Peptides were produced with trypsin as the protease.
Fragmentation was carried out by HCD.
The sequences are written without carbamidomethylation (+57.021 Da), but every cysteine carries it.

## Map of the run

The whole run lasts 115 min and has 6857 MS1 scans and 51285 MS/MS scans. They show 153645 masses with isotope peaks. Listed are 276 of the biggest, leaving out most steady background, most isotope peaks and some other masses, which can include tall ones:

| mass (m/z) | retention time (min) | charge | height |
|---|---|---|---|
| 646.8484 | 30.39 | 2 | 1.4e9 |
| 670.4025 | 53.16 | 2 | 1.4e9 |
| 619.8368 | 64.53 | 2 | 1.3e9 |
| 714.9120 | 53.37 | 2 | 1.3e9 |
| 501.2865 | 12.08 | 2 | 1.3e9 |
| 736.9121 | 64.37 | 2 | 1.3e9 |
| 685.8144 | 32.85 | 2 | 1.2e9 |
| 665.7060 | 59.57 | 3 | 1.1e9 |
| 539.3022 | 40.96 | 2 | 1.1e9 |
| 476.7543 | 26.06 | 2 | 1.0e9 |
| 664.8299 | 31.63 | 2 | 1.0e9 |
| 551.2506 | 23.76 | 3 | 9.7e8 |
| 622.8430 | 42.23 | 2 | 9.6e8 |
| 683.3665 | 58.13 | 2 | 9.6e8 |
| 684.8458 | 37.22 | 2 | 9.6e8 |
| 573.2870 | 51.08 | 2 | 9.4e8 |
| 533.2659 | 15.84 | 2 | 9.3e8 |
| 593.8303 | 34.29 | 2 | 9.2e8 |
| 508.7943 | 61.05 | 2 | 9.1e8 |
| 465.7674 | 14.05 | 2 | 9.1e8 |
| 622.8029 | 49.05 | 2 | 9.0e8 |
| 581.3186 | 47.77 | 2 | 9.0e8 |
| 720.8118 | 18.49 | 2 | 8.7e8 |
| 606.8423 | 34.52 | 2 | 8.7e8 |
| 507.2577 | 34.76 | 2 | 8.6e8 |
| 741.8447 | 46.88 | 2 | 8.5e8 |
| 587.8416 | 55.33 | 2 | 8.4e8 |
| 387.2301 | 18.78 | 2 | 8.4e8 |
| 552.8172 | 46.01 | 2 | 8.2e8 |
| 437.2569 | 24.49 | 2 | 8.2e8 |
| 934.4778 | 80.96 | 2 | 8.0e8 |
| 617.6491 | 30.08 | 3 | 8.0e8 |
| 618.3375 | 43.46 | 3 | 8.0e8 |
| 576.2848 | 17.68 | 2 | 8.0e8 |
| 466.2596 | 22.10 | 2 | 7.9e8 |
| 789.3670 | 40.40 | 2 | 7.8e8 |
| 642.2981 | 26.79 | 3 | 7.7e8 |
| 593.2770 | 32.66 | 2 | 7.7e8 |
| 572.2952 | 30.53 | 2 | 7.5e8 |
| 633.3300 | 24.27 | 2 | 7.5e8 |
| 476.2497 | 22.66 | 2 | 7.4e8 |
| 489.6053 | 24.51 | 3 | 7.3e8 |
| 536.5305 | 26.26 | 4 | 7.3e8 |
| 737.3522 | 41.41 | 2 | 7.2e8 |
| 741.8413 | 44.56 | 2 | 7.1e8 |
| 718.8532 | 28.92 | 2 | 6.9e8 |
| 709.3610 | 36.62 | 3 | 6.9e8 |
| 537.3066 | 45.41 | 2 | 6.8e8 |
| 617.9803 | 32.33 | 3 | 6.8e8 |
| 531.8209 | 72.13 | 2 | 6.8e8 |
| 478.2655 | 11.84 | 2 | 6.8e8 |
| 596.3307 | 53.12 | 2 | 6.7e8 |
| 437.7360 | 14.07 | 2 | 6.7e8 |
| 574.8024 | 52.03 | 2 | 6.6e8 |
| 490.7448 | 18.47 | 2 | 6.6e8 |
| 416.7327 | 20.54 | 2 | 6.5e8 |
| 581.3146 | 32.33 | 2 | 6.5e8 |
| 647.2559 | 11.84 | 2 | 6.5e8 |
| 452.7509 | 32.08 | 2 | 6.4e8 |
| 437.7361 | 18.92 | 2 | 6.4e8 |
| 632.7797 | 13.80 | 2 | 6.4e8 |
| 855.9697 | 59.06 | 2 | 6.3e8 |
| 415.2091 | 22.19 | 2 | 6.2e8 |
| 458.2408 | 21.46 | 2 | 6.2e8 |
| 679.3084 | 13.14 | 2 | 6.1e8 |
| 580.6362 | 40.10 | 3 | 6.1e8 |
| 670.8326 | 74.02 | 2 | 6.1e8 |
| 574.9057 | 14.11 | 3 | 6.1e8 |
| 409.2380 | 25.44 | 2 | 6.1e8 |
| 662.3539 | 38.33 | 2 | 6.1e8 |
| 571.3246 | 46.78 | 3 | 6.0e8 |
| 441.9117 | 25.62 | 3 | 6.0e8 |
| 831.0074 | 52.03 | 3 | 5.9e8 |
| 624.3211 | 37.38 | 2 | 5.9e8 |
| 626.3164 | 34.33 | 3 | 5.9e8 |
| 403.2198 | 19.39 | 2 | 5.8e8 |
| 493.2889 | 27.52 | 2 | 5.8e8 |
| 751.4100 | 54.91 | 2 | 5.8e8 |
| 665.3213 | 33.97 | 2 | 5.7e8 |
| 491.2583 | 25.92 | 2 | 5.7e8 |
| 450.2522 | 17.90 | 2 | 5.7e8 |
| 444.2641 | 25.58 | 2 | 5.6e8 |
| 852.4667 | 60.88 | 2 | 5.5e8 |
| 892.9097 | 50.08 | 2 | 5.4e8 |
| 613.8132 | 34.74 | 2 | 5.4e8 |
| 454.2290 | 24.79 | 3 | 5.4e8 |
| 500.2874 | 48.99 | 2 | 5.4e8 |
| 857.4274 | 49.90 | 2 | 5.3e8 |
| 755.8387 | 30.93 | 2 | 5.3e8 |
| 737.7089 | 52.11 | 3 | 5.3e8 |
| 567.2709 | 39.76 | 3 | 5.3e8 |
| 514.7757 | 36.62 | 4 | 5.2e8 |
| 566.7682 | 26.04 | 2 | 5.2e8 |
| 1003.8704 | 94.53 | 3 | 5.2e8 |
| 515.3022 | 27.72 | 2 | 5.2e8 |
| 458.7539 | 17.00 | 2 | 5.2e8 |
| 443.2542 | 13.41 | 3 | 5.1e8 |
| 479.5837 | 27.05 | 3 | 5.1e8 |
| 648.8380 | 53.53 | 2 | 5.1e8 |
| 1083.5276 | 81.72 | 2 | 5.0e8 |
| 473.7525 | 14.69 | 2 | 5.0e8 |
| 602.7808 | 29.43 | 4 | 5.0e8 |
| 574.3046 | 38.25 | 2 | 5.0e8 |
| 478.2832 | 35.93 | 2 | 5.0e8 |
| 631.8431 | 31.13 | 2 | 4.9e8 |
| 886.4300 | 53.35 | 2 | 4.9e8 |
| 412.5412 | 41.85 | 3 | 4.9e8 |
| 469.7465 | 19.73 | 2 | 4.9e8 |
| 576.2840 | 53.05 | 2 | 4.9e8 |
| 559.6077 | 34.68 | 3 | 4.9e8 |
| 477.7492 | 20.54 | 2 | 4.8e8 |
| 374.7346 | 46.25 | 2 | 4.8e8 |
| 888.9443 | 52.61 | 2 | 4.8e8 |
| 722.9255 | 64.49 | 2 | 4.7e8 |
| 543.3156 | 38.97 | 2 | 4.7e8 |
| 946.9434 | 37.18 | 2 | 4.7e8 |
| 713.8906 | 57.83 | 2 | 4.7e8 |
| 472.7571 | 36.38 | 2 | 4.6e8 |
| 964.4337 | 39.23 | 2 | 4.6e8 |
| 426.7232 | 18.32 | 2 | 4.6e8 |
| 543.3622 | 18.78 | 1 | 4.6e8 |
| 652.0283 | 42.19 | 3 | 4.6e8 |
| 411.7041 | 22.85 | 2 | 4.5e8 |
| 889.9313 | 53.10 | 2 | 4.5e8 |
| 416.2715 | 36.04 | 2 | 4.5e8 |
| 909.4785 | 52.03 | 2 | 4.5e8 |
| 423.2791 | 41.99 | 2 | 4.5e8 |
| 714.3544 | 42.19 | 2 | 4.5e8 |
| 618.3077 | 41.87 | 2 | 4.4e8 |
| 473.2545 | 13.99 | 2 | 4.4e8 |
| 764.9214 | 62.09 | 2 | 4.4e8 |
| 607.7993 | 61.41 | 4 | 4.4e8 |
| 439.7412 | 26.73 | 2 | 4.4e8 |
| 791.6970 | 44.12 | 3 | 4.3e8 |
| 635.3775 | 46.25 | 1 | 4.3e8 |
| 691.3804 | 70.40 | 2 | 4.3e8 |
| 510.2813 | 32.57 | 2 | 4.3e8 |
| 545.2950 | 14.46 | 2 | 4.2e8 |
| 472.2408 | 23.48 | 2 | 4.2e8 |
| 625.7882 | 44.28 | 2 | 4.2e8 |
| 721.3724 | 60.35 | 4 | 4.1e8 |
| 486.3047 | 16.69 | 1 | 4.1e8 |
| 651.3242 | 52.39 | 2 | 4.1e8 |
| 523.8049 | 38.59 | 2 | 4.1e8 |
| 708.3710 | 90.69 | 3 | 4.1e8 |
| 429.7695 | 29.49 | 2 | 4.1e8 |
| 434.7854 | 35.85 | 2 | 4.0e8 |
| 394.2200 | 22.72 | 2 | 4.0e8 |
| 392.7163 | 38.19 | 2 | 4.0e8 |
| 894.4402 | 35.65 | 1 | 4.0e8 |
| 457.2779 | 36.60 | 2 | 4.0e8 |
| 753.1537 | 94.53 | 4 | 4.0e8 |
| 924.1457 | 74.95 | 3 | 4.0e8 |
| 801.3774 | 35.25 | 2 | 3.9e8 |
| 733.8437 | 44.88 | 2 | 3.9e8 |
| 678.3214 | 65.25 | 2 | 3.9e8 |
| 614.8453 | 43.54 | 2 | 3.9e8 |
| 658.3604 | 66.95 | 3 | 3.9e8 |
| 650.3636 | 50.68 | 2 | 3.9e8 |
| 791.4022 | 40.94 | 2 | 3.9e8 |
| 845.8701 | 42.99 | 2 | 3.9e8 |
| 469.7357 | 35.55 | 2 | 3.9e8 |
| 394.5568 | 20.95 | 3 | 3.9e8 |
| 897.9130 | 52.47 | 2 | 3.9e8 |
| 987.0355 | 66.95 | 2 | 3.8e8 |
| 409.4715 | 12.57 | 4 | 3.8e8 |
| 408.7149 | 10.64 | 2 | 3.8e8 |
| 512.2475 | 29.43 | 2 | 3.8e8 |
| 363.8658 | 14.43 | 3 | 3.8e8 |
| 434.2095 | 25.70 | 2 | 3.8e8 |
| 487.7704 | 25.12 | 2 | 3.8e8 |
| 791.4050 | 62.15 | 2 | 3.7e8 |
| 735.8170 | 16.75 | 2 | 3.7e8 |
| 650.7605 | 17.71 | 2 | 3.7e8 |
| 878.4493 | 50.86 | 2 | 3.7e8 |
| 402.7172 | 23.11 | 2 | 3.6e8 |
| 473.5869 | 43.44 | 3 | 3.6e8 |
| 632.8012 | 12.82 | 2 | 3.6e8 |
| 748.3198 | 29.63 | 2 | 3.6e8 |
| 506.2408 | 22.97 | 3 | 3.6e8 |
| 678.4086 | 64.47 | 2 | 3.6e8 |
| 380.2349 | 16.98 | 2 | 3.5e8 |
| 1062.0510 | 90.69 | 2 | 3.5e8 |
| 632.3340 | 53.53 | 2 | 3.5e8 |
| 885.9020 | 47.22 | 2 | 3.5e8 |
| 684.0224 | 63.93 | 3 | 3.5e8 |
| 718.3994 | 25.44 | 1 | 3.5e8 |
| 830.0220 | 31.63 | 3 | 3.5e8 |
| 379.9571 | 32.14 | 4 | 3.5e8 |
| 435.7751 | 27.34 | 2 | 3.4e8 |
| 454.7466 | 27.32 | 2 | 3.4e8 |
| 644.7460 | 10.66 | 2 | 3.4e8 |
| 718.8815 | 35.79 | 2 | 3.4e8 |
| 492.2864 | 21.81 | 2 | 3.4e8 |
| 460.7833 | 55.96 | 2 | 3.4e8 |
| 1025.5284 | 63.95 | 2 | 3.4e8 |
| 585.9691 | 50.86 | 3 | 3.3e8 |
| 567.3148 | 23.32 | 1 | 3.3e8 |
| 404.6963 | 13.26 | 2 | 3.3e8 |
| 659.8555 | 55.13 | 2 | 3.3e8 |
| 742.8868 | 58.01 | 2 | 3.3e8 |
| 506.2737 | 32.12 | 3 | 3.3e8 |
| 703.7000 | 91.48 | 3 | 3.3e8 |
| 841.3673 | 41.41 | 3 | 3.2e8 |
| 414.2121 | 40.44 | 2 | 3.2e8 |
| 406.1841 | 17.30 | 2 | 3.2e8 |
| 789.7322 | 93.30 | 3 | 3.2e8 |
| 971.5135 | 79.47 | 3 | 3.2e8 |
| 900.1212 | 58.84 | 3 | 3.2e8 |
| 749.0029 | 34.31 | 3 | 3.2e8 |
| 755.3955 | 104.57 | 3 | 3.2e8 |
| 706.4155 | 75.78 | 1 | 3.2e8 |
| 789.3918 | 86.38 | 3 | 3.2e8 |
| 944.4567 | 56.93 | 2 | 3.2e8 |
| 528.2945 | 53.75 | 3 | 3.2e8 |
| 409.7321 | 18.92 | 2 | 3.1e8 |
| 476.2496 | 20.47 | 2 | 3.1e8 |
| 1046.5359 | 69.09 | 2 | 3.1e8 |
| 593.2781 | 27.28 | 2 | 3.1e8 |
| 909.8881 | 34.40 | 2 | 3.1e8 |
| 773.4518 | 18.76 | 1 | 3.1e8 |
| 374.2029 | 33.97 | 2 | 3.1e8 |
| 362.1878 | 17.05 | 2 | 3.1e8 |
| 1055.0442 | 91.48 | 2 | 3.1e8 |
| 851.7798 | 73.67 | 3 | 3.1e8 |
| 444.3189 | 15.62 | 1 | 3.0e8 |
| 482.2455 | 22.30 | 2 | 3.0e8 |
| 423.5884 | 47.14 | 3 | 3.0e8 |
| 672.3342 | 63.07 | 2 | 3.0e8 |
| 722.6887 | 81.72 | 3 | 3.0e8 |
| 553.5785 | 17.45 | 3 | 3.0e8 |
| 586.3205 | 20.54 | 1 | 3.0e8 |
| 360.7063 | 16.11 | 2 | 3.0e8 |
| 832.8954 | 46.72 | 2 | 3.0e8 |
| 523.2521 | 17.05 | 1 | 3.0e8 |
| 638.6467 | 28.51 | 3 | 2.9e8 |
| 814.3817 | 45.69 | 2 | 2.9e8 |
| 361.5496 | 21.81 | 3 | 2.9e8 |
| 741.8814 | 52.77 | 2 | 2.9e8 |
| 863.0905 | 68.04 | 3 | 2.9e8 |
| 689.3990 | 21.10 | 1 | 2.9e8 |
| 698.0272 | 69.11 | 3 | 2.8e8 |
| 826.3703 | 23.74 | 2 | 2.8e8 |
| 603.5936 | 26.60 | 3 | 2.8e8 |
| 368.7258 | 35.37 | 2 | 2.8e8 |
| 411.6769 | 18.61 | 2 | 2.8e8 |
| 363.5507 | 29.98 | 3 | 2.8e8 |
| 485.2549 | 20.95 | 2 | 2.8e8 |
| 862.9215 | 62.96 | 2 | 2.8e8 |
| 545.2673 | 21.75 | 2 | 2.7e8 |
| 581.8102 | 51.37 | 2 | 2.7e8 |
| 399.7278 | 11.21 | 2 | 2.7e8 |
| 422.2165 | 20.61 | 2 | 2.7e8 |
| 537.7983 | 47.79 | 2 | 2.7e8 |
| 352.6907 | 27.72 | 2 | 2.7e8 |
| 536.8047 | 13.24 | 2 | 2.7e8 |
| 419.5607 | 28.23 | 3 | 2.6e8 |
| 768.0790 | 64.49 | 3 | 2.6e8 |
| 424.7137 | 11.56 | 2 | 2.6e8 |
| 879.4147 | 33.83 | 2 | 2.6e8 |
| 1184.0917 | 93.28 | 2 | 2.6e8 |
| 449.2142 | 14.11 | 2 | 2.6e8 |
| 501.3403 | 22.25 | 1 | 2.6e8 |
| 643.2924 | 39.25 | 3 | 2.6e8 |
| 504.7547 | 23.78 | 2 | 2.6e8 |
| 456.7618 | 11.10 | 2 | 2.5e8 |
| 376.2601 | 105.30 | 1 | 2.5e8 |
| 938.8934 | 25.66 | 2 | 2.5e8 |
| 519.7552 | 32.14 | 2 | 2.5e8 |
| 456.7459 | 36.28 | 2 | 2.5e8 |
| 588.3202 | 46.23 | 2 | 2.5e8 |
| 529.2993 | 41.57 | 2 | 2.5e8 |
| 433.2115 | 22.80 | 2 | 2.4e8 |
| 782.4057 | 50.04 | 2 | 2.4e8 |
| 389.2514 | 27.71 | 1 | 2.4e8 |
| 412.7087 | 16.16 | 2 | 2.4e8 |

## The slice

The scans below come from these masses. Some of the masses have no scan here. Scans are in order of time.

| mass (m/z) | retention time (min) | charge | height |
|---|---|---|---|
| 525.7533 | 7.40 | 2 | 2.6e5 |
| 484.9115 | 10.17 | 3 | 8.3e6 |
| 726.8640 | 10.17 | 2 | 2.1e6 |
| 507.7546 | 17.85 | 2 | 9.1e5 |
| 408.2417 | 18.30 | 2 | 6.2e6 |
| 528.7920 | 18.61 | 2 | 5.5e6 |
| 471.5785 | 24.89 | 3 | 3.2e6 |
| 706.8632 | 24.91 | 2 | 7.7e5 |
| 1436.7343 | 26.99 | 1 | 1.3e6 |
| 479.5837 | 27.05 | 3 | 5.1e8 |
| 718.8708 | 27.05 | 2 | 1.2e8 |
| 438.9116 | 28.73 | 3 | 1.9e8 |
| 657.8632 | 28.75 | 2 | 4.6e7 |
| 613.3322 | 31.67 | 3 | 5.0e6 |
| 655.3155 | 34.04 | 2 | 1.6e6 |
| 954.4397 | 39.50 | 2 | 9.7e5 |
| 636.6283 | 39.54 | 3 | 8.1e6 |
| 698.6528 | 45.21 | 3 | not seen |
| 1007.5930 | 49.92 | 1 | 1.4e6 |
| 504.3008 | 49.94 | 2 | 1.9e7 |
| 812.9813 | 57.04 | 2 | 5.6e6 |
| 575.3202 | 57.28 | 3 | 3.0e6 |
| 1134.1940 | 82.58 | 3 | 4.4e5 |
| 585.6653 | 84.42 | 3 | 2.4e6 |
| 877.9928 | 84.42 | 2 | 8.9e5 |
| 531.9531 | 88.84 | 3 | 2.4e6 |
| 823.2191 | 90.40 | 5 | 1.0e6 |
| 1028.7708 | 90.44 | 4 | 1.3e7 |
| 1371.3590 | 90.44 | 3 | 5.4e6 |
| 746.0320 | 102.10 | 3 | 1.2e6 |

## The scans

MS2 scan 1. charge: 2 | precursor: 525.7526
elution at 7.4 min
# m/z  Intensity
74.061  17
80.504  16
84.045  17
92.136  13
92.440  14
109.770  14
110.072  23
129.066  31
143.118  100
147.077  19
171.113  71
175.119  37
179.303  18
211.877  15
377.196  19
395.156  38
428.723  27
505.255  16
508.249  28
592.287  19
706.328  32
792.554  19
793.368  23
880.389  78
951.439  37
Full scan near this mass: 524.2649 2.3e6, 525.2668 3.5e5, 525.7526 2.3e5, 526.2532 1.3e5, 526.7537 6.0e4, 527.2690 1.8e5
ID: VASSNSQAMR
Confidence in the match: confident, 99%
Assignments: 84.045 = immonium Q-NH3 | 143.118 = a2 | 171.113 = b2 | 175.119 = y1 | 377.196 = y3 | 505.255 = y4 | 592.287 = y5 | 706.328 = y6 | 793.368 = y7 | 880.389 = y8 | 951.439 = y9

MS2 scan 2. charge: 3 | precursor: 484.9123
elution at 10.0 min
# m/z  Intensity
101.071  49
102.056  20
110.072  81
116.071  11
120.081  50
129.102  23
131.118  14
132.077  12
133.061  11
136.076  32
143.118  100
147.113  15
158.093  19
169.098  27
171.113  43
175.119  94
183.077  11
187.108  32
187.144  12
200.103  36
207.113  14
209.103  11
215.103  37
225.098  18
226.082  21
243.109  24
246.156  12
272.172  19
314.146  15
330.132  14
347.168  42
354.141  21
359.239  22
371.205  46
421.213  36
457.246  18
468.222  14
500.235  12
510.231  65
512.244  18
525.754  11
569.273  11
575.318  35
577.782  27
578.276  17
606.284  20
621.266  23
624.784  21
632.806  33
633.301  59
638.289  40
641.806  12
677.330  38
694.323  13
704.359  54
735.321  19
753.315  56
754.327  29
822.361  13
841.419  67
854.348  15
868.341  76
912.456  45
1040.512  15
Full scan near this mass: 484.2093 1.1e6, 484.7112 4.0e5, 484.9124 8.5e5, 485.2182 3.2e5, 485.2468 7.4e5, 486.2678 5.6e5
ID: VAQNQAHESELAR
Confidence in the match: confident, 99%
Assignments: 101.071 = immonium Q | 102.056 = immonium E | 110.072 = immonium H | 143.118 = a2 | 158.093 = y1-NH3 | 171.113 = b2 | 175.119 = y1 | 200.103 = AQ internal | 209.103 = AH internal | 243.109 = QN internal | 246.156 = y2 | 314.146 = AQN internal | 354.141 = HES internal | 359.239 = y3 | 421.213 = y7++ | 512.244 = y9-NH3++ | 569.273 = y10-NH3++ | 575.318 = y5 | 577.782 = y10++ | 632.806 = y11-H2O++ | 633.301 = y11-NH3++ | 641.806 = y11++ | 677.330 = y12++ | 704.359 = y6 | 841.419 = y7 | 912.456 = y8 | 1040.512 = y9

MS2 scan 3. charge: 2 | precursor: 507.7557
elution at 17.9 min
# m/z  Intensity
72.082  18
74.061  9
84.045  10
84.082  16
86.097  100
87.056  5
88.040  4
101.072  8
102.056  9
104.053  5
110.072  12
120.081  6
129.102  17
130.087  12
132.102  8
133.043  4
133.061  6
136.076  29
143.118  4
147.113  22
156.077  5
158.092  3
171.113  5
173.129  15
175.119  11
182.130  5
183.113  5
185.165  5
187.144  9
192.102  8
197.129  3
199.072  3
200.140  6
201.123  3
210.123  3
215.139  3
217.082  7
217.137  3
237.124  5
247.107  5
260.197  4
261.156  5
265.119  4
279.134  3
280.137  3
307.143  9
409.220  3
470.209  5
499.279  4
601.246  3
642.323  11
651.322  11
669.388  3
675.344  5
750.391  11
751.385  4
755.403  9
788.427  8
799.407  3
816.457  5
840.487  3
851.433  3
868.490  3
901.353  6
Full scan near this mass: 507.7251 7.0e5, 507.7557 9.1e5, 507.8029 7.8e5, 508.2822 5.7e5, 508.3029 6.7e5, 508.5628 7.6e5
ID: YTVGQQYR
Confidence in the match: confident, 98%
Assignments: 72.082 = immonium V | 74.061 = immonium T | 84.045 = immonium Q-NH3 | 101.072 = immonium Q | 136.076 = immonium Y | 158.092 = y1-NH3 | 175.119 = y1 | 237.124 = a2 | 247.107 = b2-H2O | 265.119 = b2 | 651.322 = y5 | 750.391 = y6 | 851.433 = y7

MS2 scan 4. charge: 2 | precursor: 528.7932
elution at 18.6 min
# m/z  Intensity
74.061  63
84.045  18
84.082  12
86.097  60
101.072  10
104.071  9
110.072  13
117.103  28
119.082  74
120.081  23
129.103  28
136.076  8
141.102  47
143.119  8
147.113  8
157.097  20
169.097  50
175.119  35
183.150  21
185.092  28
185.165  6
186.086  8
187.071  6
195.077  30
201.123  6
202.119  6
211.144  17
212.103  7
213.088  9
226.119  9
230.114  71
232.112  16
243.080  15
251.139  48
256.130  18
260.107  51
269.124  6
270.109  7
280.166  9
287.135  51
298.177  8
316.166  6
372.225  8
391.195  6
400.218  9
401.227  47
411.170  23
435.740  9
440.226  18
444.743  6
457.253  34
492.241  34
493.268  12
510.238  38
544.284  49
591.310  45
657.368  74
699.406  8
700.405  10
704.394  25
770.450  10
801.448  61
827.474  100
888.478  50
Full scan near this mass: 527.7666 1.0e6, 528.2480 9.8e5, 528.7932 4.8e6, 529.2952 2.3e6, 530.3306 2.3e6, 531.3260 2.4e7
ID: TQGILSPGQR
Confidence in the match: probable, 95%
Assignments: 74.061 = a1 | 84.045 = immonium Q-NH3 | 86.097 = immonium L/I | 101.072 = immonium Q | 175.119 = y1 | 202.119 = a2 | 212.103 = b2-H2O | 213.088 = b2-NH3 | 230.114 = b2 | 269.124 = b3-H2O | 270.109 = b3-NH3 | 280.166 = LSP-H2O internal | 287.135 = b3 | 298.177 = LSP internal | 372.225 = a4 | 400.218 = b4 | 440.226 = y4-NH3 | 457.253 = y4 | 544.284 = y5 | 657.368 = y6 | 770.450 = y7 | 827.474 = y8

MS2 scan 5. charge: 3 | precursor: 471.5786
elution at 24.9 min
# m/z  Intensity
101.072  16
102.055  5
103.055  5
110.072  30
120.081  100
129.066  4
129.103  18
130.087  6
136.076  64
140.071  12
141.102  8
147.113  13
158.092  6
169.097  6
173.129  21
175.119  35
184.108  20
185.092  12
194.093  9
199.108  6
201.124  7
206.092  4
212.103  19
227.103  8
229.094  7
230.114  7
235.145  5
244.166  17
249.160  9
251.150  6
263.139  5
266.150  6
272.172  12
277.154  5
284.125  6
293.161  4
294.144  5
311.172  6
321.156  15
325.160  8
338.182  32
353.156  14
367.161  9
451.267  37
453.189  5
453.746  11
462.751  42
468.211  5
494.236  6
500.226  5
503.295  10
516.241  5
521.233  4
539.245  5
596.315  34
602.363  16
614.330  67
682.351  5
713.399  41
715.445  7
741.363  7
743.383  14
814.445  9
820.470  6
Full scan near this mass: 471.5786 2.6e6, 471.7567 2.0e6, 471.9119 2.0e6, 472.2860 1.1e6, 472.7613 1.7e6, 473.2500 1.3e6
ID: APEGTTLFGASHPK
Confidence in the match: probable, 90%
Assignments: 102.055 = immonium E | 110.072 = immonium H | 120.081 = immonium F | 129.103 = y1-H2O | 130.087 = y1-NH3 | 141.102 = a2 | 147.113 = y1 | 169.097 = b2 | 244.166 = y2 | 284.125 = PEG internal | 353.156 = GASH internal | 539.245 = b6-H2O | 596.315 = y6 | 743.383 = y7

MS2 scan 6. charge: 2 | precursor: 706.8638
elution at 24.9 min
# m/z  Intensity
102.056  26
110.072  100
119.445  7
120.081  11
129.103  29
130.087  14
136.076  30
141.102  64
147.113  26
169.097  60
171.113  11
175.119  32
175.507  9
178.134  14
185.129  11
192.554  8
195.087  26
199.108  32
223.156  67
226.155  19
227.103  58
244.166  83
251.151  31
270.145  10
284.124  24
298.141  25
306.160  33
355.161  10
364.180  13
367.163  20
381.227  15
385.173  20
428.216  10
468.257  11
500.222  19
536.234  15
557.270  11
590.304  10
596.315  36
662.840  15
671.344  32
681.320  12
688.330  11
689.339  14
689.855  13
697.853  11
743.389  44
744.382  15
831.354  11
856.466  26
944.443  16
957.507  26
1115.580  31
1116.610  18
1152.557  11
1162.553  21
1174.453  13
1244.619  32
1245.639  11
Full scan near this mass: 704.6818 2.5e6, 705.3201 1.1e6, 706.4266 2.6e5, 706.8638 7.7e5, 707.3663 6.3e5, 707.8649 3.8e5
The same neutral mass as scan 5, at another charge and at about the same time. Recurring here: scan 5's b2, y1, y2, y6 and y7.
ID: APEGTTLFGASHPK
Confidence in the match: confident, 99%
Assignments: 102.056 = immonium E | 110.072 = immonium H | 120.081 = immonium F | 129.103 = y1-H2O | 130.087 = y1-NH3 | 141.102 = a2 | 147.113 = y1 | 169.097 = b2 | 199.108 = PE-CO internal | 226.155 = y2-H2O | 227.103 = PE internal | 244.166 = y2 | 270.145 = a3 | 284.124 = PEG internal | 298.141 = b3 | 355.161 = b4 | 381.227 = y3 | 385.173 = PEGT internal | 468.257 = y4 | 596.315 = y6 | 671.344 = y13++ | 697.853 = prec-H2O++ | 743.389 = y7 | 856.466 = y8 | 957.507 = y9 | 1115.580 = y11 | 1244.619 = y12

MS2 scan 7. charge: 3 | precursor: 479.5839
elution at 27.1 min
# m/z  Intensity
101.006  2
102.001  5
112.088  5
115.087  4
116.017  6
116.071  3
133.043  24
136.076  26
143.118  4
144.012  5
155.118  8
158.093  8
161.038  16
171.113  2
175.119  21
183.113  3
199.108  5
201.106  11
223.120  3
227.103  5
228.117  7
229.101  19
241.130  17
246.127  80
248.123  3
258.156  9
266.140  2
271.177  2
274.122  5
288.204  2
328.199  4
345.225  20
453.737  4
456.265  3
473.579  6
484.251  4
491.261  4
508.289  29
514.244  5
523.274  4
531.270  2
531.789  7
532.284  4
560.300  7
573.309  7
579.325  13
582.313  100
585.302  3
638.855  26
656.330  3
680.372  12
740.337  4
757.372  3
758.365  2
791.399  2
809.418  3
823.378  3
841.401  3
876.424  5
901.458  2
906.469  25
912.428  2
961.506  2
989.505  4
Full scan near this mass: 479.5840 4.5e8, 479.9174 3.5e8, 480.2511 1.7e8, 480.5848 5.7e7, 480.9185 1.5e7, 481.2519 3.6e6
ID: CITRPETAYGLR
Confidence in the match: confident, 99%
Assignments: 112.088 = immonium R-NH3 | 133.043 = a1 | 136.076 = immonium Y | 143.118 = GL-CO internal | 158.093 = y1-NH3 | 171.113 = GL internal | 175.119 = y1 | 199.108 = PE-CO internal | 227.103 = PE internal | 246.127 = a2 | 258.156 = TR internal | 266.140 = b4++ | 271.177 = y2-NH3 | 274.122 = b2 | 288.204 = y2 | 328.199 = y3-NH3 | 345.225 = y3 | 453.737 = y8++ | 473.579 = prec-H2O+++ | 484.251 = TRPE internal | 491.261 = y4-NH3 | 508.289 = y4 | 514.244 = b4-NH3 | 523.274 = y9-NH3++ | 531.270 = b4 | 531.789 = y9++ | 573.309 = y10-H2O++ | 579.325 = y5 | 582.313 = y10++ | 638.855 = y11++ | 680.372 = y6 | 740.337 = b6-NH3 | 757.372 = b6 | 791.399 = y7-H2O | 809.418 = y7 | 906.469 = y8 | 912.428 = b8-NH3

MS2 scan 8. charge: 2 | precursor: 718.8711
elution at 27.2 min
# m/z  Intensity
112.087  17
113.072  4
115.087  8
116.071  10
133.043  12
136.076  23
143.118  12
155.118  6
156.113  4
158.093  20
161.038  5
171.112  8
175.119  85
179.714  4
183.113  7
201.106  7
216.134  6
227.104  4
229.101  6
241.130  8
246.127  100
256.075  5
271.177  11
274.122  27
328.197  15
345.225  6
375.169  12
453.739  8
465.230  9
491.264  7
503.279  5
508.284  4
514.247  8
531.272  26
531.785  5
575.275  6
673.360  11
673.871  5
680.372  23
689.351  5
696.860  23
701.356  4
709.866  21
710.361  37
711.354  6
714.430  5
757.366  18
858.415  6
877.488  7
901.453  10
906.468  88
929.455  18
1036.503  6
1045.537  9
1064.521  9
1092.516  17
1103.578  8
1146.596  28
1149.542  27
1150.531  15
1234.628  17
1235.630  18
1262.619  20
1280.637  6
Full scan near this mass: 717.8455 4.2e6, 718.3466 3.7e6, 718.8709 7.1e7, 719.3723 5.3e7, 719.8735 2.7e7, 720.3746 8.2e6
Same neutral mass as scan 7, at another charge and at about the same time. Recurring here: that scan's b6, y1, y3, y4, y6, y8, y8++ and y9++.
ID: CITRPETAYGLR
Confidence in the match: confident, 99%
Assignments: 112.087 = immonium R-NH3 | 133.043 = a1 | 136.076 = immonium Y | 143.118 = GL-CO internal | 158.093 = y1-NH3 | 171.112 = GL internal | 175.119 = y1 | 227.104 = PE internal | 246.127 = a2 | 271.177 = y2-NH3 | 274.122 = b2 | 328.197 = y3-NH3 | 345.225 = y3 | 375.169 = b3 | 453.739 = y8++ | 465.230 = b8++ | 491.264 = y4-NH3 | 503.279 = a4 | 508.284 = y4 | 514.247 = b4-NH3 | 531.272 = b4 | 531.785 = y9++ | 575.275 = b10++ | 680.372 = y6 | 709.866 = prec-H2O++ | 710.361 = prec-NH3++ | 757.366 = b6 | 858.415 = b7 | 901.453 = a8 | 906.468 = y8 | 929.455 = b8 | 1045.537 = y9-NH3 | 1064.521 = a9 | 1092.516 = b9 | 1146.596 = y10-NH3 | 1149.542 = b10 | 1234.628 = a11 | 1235.630 = a11 iso1 | 1262.619 = b11

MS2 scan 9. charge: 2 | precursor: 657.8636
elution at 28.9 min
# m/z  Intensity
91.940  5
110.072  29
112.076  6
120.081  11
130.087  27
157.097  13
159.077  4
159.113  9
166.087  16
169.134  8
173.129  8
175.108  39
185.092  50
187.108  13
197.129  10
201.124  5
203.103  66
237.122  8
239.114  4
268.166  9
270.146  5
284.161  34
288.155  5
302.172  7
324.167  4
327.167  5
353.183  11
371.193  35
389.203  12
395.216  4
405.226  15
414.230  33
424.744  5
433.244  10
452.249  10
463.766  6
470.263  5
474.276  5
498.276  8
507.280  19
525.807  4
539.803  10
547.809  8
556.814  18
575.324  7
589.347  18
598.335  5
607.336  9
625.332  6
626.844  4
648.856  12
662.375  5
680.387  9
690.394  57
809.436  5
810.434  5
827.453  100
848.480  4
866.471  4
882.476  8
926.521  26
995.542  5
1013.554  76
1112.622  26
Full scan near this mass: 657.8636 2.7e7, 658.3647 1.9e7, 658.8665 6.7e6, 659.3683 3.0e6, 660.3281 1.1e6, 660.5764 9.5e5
ID: TTVSVHTRPVAF
Confidence in the match: confident, 99%
Assignments: 110.072 = immonium H | 120.081 = immonium F | 159.113 = VS-CO internal | 166.087 = y1 | 169.134 = PV-CO internal | 173.129 = TV-CO internal | 175.108 = a2 | 185.092 = b2-H2O | 187.108 = VS internal | 197.129 = PV internal | 201.124 = TV internal | 203.103 = b2 | 237.122 = y2 | 239.114 = HT internal | 268.166 = PVA internal | 270.146 = TVS-H2O internal | 284.161 = b3-H2O | 288.155 = TVS internal | 302.172 = b3 | 324.167 = SVH internal | 371.193 = b4-H2O | 389.203 = b4 | 395.216 = HTR internal | 405.226 = y7-H2O++ | 414.230 = y7++ | 433.244 = y4 | 463.766 = y8++ | 470.263 = b5-H2O | 498.276 = y9-H2O++ | 507.280 = y9++ | 539.803 = b10++ | 547.809 = y10-H2O++ | 556.814 = y10++ | 575.324 = b11++ | 589.347 = y5 | 598.335 = y11-H2O++ | 607.336 = y11++ | 625.332 = b6 | 648.856 = prec-H2O++ | 690.394 = y6 | 809.436 = y7-H2O | 810.434 = y7-NH3 | 827.453 = y7 | 882.476 = b8 | 926.521 = y8 | 995.542 = y9-H2O | 1013.554 = y9 | 1112.622 = y10

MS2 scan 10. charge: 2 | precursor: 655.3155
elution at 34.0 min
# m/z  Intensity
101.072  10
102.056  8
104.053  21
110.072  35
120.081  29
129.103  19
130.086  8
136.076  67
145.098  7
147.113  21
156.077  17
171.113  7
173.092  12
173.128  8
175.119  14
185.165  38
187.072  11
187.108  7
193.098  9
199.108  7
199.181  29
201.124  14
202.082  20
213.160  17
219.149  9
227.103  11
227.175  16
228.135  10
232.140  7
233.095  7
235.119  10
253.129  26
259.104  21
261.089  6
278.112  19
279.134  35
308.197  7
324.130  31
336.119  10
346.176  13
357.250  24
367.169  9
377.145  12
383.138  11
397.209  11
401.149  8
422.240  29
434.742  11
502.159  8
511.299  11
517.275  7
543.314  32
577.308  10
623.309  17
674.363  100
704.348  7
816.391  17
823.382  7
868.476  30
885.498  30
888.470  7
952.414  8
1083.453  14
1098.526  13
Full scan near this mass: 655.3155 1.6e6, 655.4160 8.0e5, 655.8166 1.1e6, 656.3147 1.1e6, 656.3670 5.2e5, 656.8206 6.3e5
ID: SNGYDVPPLNPH
Confidence in the match: confident, 99%
Assignments: 110.072 = immonium H | 136.076 = immonium Y | 156.077 = y1 | 202.082 = b2 | 235.119 = y2-H2O | 253.129 = y2 | 259.104 = b3 | 308.197 = PPL internal | 336.119 = GYD internal | 367.169 = y3 | 422.240 = PPLN internal | 577.308 = y5 | 674.363 = y6 | 888.470 = y8

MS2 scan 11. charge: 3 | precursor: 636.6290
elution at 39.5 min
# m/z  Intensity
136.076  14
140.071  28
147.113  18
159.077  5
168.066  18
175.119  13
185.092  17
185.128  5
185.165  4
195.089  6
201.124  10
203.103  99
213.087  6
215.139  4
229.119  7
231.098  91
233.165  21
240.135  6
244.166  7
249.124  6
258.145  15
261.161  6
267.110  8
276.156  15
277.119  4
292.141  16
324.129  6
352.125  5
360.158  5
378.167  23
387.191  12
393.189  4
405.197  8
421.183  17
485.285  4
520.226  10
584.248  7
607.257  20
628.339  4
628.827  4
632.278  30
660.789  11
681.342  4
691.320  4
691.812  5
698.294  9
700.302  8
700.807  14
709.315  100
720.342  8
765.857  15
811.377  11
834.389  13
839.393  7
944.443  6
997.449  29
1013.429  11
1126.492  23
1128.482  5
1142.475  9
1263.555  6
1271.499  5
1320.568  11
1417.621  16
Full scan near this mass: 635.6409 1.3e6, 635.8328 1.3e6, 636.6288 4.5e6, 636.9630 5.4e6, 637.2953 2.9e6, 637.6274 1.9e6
ID: TEFLPGHEYNLSDEEK
Confidence in the match: confident, 99%
Assignments: 136.076 = immonium Y | 147.113 = y1 | 195.089 = GH internal | 201.124 = LS internal | 203.103 = y3++ | 213.087 = b2-H2O | 231.098 = b2 | 233.165 = FL-CO internal | 249.124 = EF-CO internal | 258.145 = y2-H2O | 261.161 = FL internal | 267.110 = HE internal | 276.156 = y2 | 277.119 = EF internal | 292.141 = PGH internal | 324.129 = GHE internal | 360.158 = b3-H2O | 378.167 = b3 | 387.191 = y3-H2O | 405.197 = y3 | 421.183 = PGHE internal | 520.226 = y4 | 584.248 = PGHEY internal | 607.257 = y5 | 632.278 = y10++ | 660.789 = y11++ | 698.294 = PGHEYN internal | 700.807 = y12-NH3++ | 709.315 = y12++ | 720.342 = y6 | 765.857 = y13++ | 834.389 = y7 | 839.393 = y14++ | 997.449 = y8 | 1126.492 = y9 | 1263.555 = y10 | 1320.568 = y11 | 1417.621 = y12

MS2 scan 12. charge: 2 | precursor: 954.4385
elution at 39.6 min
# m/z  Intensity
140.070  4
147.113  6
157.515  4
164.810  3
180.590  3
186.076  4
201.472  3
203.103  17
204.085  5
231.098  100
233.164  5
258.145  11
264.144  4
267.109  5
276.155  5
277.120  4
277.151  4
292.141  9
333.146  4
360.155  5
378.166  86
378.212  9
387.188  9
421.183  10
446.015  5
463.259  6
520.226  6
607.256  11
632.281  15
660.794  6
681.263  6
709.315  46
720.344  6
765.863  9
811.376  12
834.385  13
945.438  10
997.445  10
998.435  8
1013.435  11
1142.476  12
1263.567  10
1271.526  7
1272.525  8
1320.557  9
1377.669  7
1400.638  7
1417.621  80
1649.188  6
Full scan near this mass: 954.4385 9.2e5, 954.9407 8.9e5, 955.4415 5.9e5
Same neutral mass as scan 11, at another charge and at about the same time. The peaks in common include scan 11's y8, y10, y10++, y11, y11++, y12, y12++ and y13++.
ID: TEFLPGHEYNLSDEEK
Confidence in the match: confident, 99%
Assignments: 147.113 = y1 | 203.103 = a2 | 231.098 = b2 | 258.145 = y2-H2O | 267.109 = HE internal | 276.155 = y2 | 277.120 = EF internal | 292.141 = PGH internal | 360.155 = b3-H2O | 378.166 = b3 | 387.188 = y3-H2O | 421.183 = PGHE internal | 520.226 = y4 | 607.256 = y5 | 632.281 = y10++ | 660.794 = y11++ | 709.315 = y12++ | 720.344 = y6 | 765.863 = y13++ | 834.385 = y7 | 945.438 = prec-H2O++ | 997.445 = y8 | 1263.567 = y10 | 1320.557 = y11 | 1417.621 = y12

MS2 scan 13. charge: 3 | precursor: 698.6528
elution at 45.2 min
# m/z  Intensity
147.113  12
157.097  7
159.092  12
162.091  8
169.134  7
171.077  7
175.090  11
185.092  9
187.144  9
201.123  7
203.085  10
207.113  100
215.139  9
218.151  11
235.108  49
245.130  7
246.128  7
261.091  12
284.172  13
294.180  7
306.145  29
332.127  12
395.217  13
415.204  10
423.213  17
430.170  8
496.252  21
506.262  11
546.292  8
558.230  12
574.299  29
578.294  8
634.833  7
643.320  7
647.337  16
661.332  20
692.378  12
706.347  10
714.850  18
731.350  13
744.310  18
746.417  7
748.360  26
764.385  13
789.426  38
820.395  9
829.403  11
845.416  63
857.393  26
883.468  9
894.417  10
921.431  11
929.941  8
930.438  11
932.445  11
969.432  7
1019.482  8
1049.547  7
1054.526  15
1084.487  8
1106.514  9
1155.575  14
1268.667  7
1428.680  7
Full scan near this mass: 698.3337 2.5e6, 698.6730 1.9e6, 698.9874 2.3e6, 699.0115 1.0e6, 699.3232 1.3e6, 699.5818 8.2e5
ID: YEHQWLMSSSPSSPSGWK
Confidence in the match: confident, 99%
Assignments: 147.113 = y1 | 159.092 = immonium W | 423.213 = y8++ | 430.170 = b3 | 558.230 = b4 | 574.299 = y5 | 643.320 = y6-H2O | 661.332 = y6 | 744.310 = b5 | 748.360 = y7 | 829.403 = a6 | 845.416 = y8 | 857.393 = b6 | 932.445 = y9 | 1019.482 = y10 | 1106.514 = y11
Likely co-fragmented peptide: SFAMEVCLTGNHVTAQEAK/3 at m/z 698.33, with 218.151 = y2 | 235.108 = b2 | 306.145 = b3 | 546.292 = y5 | 647.337 = y6 | 883.468 = y8 | 1054.526 = y10 | 1155.575 = y11 | 1268.667 = y12

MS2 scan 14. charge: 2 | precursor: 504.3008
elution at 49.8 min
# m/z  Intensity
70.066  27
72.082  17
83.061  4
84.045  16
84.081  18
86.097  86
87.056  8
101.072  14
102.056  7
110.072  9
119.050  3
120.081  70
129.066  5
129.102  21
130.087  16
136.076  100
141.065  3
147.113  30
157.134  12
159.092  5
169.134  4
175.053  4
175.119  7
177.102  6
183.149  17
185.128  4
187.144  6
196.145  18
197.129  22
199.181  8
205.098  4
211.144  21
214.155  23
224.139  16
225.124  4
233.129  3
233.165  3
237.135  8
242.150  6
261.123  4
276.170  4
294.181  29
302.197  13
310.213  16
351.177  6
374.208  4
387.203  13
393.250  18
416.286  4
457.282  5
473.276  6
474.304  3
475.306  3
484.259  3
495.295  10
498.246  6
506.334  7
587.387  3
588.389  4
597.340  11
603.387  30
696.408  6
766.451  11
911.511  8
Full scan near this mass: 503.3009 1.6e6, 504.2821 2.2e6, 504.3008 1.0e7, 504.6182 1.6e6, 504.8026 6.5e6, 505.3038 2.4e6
ID: QLYPIVFK
Confidence in the match: confident, 99%
Assignments: 70.066 = immonium P | 72.082 = immonium V | 84.045 = immonium Q-NH3 | 84.081 = immonium K-NH3 | 86.097 = immonium L/I | 101.072 = a1 | 120.081 = immonium F | 129.102 = y1-H2O | 130.087 = y1-NH3 | 136.076 = immonium Y | 147.113 = y1 | 183.149 = PI-CO internal | 211.144 = PI internal | 214.155 = a2 | 224.139 = b2-H2O | 225.124 = b2-NH3 | 233.129 = YP-CO internal | 242.150 = b2 | 261.123 = YP internal | 276.170 = y2-H2O | 294.181 = y2 | 302.197 = y5++ | 310.213 = PIV internal | 374.208 = LYP internal | 387.203 = b3-H2O | 393.250 = y3 | 457.282 = PIVF internal | 473.276 = YPIV internal | 484.259 = b4-H2O | 495.295 = prec-H2O++ | 506.334 = y4 | 597.340 = b5-H2O | 603.387 = y5 | 696.408 = b6-H2O | 766.451 = y6

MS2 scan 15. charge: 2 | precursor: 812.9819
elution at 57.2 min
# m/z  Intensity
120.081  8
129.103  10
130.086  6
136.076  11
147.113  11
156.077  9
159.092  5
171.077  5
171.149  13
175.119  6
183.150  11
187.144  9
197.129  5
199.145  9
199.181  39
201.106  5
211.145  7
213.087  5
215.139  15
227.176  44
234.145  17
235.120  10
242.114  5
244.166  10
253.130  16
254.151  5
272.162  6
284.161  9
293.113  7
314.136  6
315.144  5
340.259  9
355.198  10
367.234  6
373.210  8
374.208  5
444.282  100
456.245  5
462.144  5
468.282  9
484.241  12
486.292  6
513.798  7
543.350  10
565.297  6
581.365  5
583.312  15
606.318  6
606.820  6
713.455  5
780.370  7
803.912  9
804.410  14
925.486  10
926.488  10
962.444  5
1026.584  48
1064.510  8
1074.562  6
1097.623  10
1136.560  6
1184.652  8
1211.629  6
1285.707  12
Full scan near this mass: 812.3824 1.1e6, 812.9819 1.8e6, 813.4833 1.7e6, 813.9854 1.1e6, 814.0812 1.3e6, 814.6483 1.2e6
ID: LILTSAPDTGLVPLSK
Confidence in the match: confident, 99%
Assignments: 129.103 = y1-H2O | 130.086 = y1-NH3 | 147.113 = y1 | 183.150 = PL-CO internal | 187.144 = LT-CO internal | 197.129 = VP internal | 199.181 = a2 | 211.145 = PL internal | 213.087 = PD internal | 215.139 = LT internal | 227.176 = b2 | 234.145 = y2 | 254.151 = TGL-H2O internal | 272.162 = TGL internal | 314.136 = PDT internal | 340.259 = b3 | 367.234 = GLVP internal | 373.210 = LTSA internal | 444.282 = y4 | 484.241 = PDTGL internal | 513.798 = y10++ | 543.350 = y5 | 581.365 = b6-H2O | 583.312 = PDTGLV internal | 713.455 = y7 | 1026.584 = y10 | 1097.623 = y11 | 1184.652 = y12 | 1285.707 = y13

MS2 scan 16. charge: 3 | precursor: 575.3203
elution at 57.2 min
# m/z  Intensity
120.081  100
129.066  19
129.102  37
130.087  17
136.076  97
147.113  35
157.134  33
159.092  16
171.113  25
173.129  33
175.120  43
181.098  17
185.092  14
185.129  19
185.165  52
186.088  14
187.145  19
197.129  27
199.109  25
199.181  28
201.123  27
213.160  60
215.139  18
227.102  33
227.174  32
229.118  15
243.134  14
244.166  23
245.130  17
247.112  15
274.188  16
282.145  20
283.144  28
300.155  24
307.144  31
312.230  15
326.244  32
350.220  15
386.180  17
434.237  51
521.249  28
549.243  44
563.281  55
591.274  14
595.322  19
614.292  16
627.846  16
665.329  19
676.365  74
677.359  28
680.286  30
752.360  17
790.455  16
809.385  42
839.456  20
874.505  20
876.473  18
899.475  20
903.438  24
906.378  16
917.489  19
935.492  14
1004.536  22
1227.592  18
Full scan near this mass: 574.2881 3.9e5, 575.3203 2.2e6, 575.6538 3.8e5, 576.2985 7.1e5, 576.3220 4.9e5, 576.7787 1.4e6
ID: EQLVHLQSILESATR
Confidence in the match: probable, 95%
Assignments: 175.120 = y1 | 282.145 = y5++ | 434.237 = y4 | 563.281 = y5 | 627.846 = y11++ | 676.365 = y6 | 876.473 = y8 | 917.489 = b8-H2O | 935.492 = b8 | 1004.536 = y9

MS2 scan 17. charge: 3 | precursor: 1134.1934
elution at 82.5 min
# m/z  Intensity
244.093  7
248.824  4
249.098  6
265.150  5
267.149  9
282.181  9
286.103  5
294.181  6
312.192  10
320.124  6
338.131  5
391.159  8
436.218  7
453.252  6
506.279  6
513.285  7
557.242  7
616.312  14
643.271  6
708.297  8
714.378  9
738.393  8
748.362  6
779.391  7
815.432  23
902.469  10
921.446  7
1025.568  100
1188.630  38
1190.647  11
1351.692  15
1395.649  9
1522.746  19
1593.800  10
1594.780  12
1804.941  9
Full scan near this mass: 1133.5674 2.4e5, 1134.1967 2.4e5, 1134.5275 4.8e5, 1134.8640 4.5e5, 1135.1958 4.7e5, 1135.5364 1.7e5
ID: FFDGATSFEYSDTEPIAGNYYPITSFGYIK
Confidence in the match: probable, 90%
Assignments: 244.093 = DGA internal | 267.149 = a2 | 282.181 = PIA internal | 294.181 = PIT-H2O internal | 312.192 = PIT internal | 320.124 = FDG internal | 391.159 = FDGA internal | 513.285 = y9++ | 616.312 = PIAGNY internal | 708.297 = b7-H2O | 714.378 = y6 | 815.432 = y7 | 902.469 = y16++ | 1025.568 = y9 | 1188.630 = y10 | 1351.692 = y11 | 1522.746 = y13 | 1593.800 = y14

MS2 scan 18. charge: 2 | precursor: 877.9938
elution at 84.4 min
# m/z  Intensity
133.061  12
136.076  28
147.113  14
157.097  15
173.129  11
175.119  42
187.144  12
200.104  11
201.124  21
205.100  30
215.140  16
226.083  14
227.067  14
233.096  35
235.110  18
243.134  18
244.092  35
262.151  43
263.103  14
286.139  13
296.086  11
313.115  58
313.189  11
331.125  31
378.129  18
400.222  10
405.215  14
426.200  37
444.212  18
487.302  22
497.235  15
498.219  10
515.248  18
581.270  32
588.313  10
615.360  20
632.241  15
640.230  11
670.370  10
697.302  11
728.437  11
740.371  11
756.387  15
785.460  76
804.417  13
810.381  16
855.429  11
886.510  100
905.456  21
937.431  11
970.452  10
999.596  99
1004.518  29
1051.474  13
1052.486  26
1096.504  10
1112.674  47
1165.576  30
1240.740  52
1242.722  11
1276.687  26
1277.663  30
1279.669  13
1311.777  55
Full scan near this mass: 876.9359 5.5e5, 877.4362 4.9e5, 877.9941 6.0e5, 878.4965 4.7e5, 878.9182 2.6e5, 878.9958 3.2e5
ID: DQSLAQLITGLQAQIR
Confidence in the match: confident, 99%
Assignments: 173.129 = SL-CO internal | 175.119 = y1 | 187.144 = IT-CO internal | 200.104 = AQ internal | 201.124 = SL internal | 215.140 = IT internal | 226.083 = b2-H2O | 227.067 = b2-NH3 | 244.092 = b2 | 313.115 = b3-H2O | 313.189 = LAQ internal | 331.125 = b3 | 400.222 = QSLA internal | 426.200 = b4-H2O | 444.212 = b4 | 487.302 = y4 | 497.235 = b5-H2O | 498.219 = b5-NH3 | 515.248 = b5 | 615.360 = y5 | 728.437 = y6 | 756.387 = b7 | 785.460 = y7 | 886.510 = y8 | 999.596 = y9 | 1112.674 = y10 | 1240.740 = y11 | 1311.777 = y12

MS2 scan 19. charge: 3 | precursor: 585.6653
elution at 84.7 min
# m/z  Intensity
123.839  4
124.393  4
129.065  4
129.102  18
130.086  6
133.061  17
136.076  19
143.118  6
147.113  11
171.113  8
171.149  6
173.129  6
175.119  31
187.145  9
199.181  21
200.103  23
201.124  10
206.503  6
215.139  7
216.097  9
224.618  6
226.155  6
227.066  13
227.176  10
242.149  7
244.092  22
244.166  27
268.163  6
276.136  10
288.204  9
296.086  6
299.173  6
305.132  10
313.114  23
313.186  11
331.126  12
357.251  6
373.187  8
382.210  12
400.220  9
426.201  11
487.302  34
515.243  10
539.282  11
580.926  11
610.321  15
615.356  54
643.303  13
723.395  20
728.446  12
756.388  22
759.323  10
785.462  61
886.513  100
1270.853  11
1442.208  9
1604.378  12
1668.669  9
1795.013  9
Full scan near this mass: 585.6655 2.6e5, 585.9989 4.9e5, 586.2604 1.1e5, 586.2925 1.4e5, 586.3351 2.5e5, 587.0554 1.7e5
The same neutral mass as scan 18, in a different charge state and at about the same time. Recurring here: scan 18's b5, b7, y1, y4, y5, y6, y7 and y8.
ID: DQSLAQLITGLQAQIR
Confidence in the match: confident, 99%
Assignments: 143.118 = GL-CO internal | 171.113 = GL internal | 173.129 = SL-CO internal | 175.119 = y1 | 187.145 = IT-CO internal | 199.181 = LI-CO internal | 200.103 = AQ internal | 201.124 = SL internal | 215.139 = IT internal | 216.097 = a2 | 227.066 = b2-NH3 | 227.176 = LI internal | 242.149 = QL internal | 244.092 = b2 | 288.204 = y2 | 299.173 = GLQ internal | 313.114 = b3-H2O | 313.186 = LAQ internal | 331.126 = b3 | 400.220 = QSLA internal | 426.201 = b4-H2O | 487.302 = y4 | 515.243 = b5 | 615.356 = y5 | 643.303 = b6 | 728.446 = y6 | 756.388 = b7 | 785.462 = y7 | 886.513 = y8

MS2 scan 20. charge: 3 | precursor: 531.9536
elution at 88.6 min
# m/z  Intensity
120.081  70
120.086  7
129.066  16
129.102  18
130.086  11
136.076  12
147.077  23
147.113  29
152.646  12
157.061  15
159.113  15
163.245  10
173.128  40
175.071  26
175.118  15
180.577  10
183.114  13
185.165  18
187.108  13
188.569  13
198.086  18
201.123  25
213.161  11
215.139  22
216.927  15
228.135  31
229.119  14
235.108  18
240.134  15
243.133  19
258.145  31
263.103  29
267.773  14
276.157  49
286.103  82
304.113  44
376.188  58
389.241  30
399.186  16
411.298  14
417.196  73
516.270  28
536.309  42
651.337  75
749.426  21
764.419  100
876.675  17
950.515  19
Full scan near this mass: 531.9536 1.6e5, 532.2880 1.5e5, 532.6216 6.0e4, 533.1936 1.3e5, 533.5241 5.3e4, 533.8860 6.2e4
ID: SSELVQSVLDFIEK
Confidence in the match: confident, 99%
Assignments: 120.081 = immonium F | 129.102 = y1-H2O | 130.086 = y1-NH3 | 147.077 = a2 | 147.113 = y1 | 157.061 = b2-H2O | 159.113 = SV-CO internal | 175.071 = b2 | 185.165 = LV-CO internal | 187.108 = SV internal | 201.123 = LD-CO internal | 213.161 = LV internal | 215.139 = EL-CO internal | 228.135 = VQ internal | 229.119 = LD internal | 235.108 = DF-CO internal | 243.133 = EL internal | 258.145 = y2-H2O | 263.103 = DF internal | 276.157 = y2 | 286.103 = b3-H2O | 304.113 = b3 | 376.188 = LDF internal | 389.241 = y3 | 399.186 = b4-H2O | 417.196 = b4 | 516.270 = b5 | 536.309 = y4 | 651.337 = y5 | 764.419 = y6 | 950.515 = y8

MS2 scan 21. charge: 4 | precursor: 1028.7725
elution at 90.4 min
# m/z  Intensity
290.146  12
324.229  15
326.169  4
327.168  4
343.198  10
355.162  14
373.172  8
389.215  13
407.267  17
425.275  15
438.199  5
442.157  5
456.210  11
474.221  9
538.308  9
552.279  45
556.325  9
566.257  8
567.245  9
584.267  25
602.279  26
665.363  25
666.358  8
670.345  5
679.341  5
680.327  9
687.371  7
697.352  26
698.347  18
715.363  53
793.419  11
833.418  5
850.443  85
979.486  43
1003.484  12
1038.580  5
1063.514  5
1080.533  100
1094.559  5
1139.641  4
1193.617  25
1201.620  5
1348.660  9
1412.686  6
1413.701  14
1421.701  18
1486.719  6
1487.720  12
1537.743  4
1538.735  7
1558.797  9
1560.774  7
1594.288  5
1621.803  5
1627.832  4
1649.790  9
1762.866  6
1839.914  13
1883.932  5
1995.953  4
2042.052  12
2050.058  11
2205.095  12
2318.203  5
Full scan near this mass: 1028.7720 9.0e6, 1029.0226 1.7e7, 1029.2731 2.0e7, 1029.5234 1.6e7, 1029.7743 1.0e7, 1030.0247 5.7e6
ID: DGSITQIPILTMPNDDITHPIPDLTGYITEGQIYVDR
Confidence in the match: confident, 99%
Assignments: 290.146 = y2 | 324.229 = IPI internal | 326.169 = IPD internal | 343.198 = ITQ internal | 355.162 = b4-H2O | 373.172 = b4 | 389.215 = y3 | 425.275 = PILT internal | 442.157 = PNDD internal | 456.210 = b5-H2O | 474.221 = b5 | 552.279 = y4 | 584.267 = b6-H2O | 602.279 = b6 | 665.363 = y5 | 687.371 = a7 | 697.352 = b7-H2O | 715.363 = b7 | 793.419 = y6 | 833.418 = y7-NH3 | 850.443 = y7 | 979.486 = y8 | 1038.580 = b10 | 1063.514 = y9-NH3 | 1080.533 = y9 | 1139.641 = b11 | 1193.617 = y10 | 1412.686 = y25-H2O++ | 1413.701 = y12 | 1421.701 = y25++ | 1537.743 = y27++ | 1594.288 = y28++ | 1627.832 = y14 | 1839.914 = y16 | 2050.058 = y18

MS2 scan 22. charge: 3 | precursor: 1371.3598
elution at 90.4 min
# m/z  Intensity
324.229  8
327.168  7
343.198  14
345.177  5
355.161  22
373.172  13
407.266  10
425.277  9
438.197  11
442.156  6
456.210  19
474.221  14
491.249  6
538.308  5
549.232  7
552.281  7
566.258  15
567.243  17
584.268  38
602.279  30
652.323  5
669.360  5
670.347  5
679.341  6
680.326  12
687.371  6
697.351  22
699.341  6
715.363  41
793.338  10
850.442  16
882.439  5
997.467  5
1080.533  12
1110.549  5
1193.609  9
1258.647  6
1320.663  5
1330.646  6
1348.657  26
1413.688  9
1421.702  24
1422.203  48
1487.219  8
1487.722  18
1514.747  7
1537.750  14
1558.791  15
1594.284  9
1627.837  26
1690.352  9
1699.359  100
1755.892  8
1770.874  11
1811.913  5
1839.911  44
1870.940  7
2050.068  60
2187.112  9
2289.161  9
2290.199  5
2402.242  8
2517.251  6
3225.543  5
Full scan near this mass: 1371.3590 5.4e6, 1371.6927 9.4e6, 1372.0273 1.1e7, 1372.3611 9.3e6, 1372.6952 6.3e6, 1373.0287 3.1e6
Same neutral mass as scan 21, in a different charge state and at about the same time. The peaks in common include scan 21's y10, y12, y14, y16, y18, y25++, y27++ and y28++.
ID: DGSITQIPILTMPNDDITHPIPDLTGYITEGQIYVDR
Confidence in the match: confident, 99%
Assignments: 324.229 = IPI internal | 343.198 = ITQ internal | 345.177 = a4 | 355.161 = b4-H2O | 373.172 = b4 | 425.277 = PILT internal | 442.156 = PNDD internal | 456.210 = b5-H2O | 474.221 = b5 | 491.249 = IYVD internal | 552.281 = y4 | 584.268 = b6-H2O | 602.279 = b6 | 687.371 = a7 | 697.351 = b7-H2O | 715.363 = b7 | 850.442 = y7 | 1080.533 = y9 | 1193.609 = y10 | 1258.647 = y22++ | 1413.688 = y12 | 1421.702 = y25++ | 1422.203 = y25++ iso1 | 1487.219 = y26++ | 1487.722 = y26++ iso1 | 1514.747 = y13 | 1537.750 = y27++ | 1558.791 = b29-NH3++ | 1594.284 = y28++ | 1627.837 = y14 | 1690.352 = y30-H2O++ | 1699.359 = y30++ | 1755.892 = y31++ | 1839.911 = y16 | 2050.068 = y18 | 2187.112 = y19

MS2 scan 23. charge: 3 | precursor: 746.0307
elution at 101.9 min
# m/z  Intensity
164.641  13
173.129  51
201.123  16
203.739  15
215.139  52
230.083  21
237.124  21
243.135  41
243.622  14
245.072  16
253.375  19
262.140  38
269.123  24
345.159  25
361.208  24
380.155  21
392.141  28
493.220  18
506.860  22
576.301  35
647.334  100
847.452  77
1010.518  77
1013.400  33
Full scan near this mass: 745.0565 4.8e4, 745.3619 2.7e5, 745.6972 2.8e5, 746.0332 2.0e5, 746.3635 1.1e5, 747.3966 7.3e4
ID: not identified
Some peaks fit a peptide that may have been co-isolated: LEFDEFCALVYTVANTVDK/3 at m/z 745.36, with 243.135 = b2 | 262.140 = y2 | 361.208 = y3 | 576.301 = y5 | 647.334 = y6 | 847.452 = y8 | 1010.518 = y9

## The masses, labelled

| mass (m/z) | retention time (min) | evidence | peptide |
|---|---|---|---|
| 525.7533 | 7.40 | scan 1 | VASSNSQAMR |
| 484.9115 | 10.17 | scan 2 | VAQNQAHESELAR |
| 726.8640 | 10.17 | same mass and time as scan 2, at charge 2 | VAQNQAHESELAR |
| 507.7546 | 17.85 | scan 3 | YTVGQQYR |
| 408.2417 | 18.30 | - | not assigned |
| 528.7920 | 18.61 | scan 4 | TQGILSPGQR |
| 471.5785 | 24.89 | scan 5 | APEGTTLFGASHPK |
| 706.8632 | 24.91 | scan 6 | APEGTTLFGASHPK |
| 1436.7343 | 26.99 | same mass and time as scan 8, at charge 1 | CITRPETAYGLR |
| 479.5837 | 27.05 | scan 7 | CITRPETAYGLR |
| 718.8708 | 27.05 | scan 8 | CITRPETAYGLR |
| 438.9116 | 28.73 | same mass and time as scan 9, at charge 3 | TTVSVHTRPVAF |
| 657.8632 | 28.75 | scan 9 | TTVSVHTRPVAF |
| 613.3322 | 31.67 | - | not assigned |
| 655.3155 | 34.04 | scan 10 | SNGYDVPPLNPH |
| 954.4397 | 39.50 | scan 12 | TEFLPGHEYNLSDEEK |
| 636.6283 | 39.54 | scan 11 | TEFLPGHEYNLSDEEK |
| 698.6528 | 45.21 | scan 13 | YEHQWLMSSSPSSPSGWK |
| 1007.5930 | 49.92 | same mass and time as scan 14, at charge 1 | QLYPIVFK |
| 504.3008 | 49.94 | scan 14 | QLYPIVFK |
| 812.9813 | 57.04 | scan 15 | LILTSAPDTGLVPLSK |
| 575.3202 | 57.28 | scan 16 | EQLVHLQSILESATR |
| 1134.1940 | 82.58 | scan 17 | FFDGATSFEYSDTEPIAGNYYPITSFGYIK |
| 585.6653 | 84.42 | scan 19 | DQSLAQLITGLQAQIR |
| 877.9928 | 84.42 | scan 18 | DQSLAQLITGLQAQIR |
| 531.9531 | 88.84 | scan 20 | SSELVQSVLDFIEK |
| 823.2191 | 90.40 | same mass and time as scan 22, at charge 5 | DGSITQIPILTMPNDDITHPIPDLTGYITEGQIYVDR |
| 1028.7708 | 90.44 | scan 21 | DGSITQIPILTMPNDDITHPIPDLTGYITEGQIYVDR |
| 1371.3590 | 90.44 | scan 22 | DGSITQIPILTMPNDDITHPIPDLTGYITEGQIYVDR |
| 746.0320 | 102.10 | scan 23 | not assigned |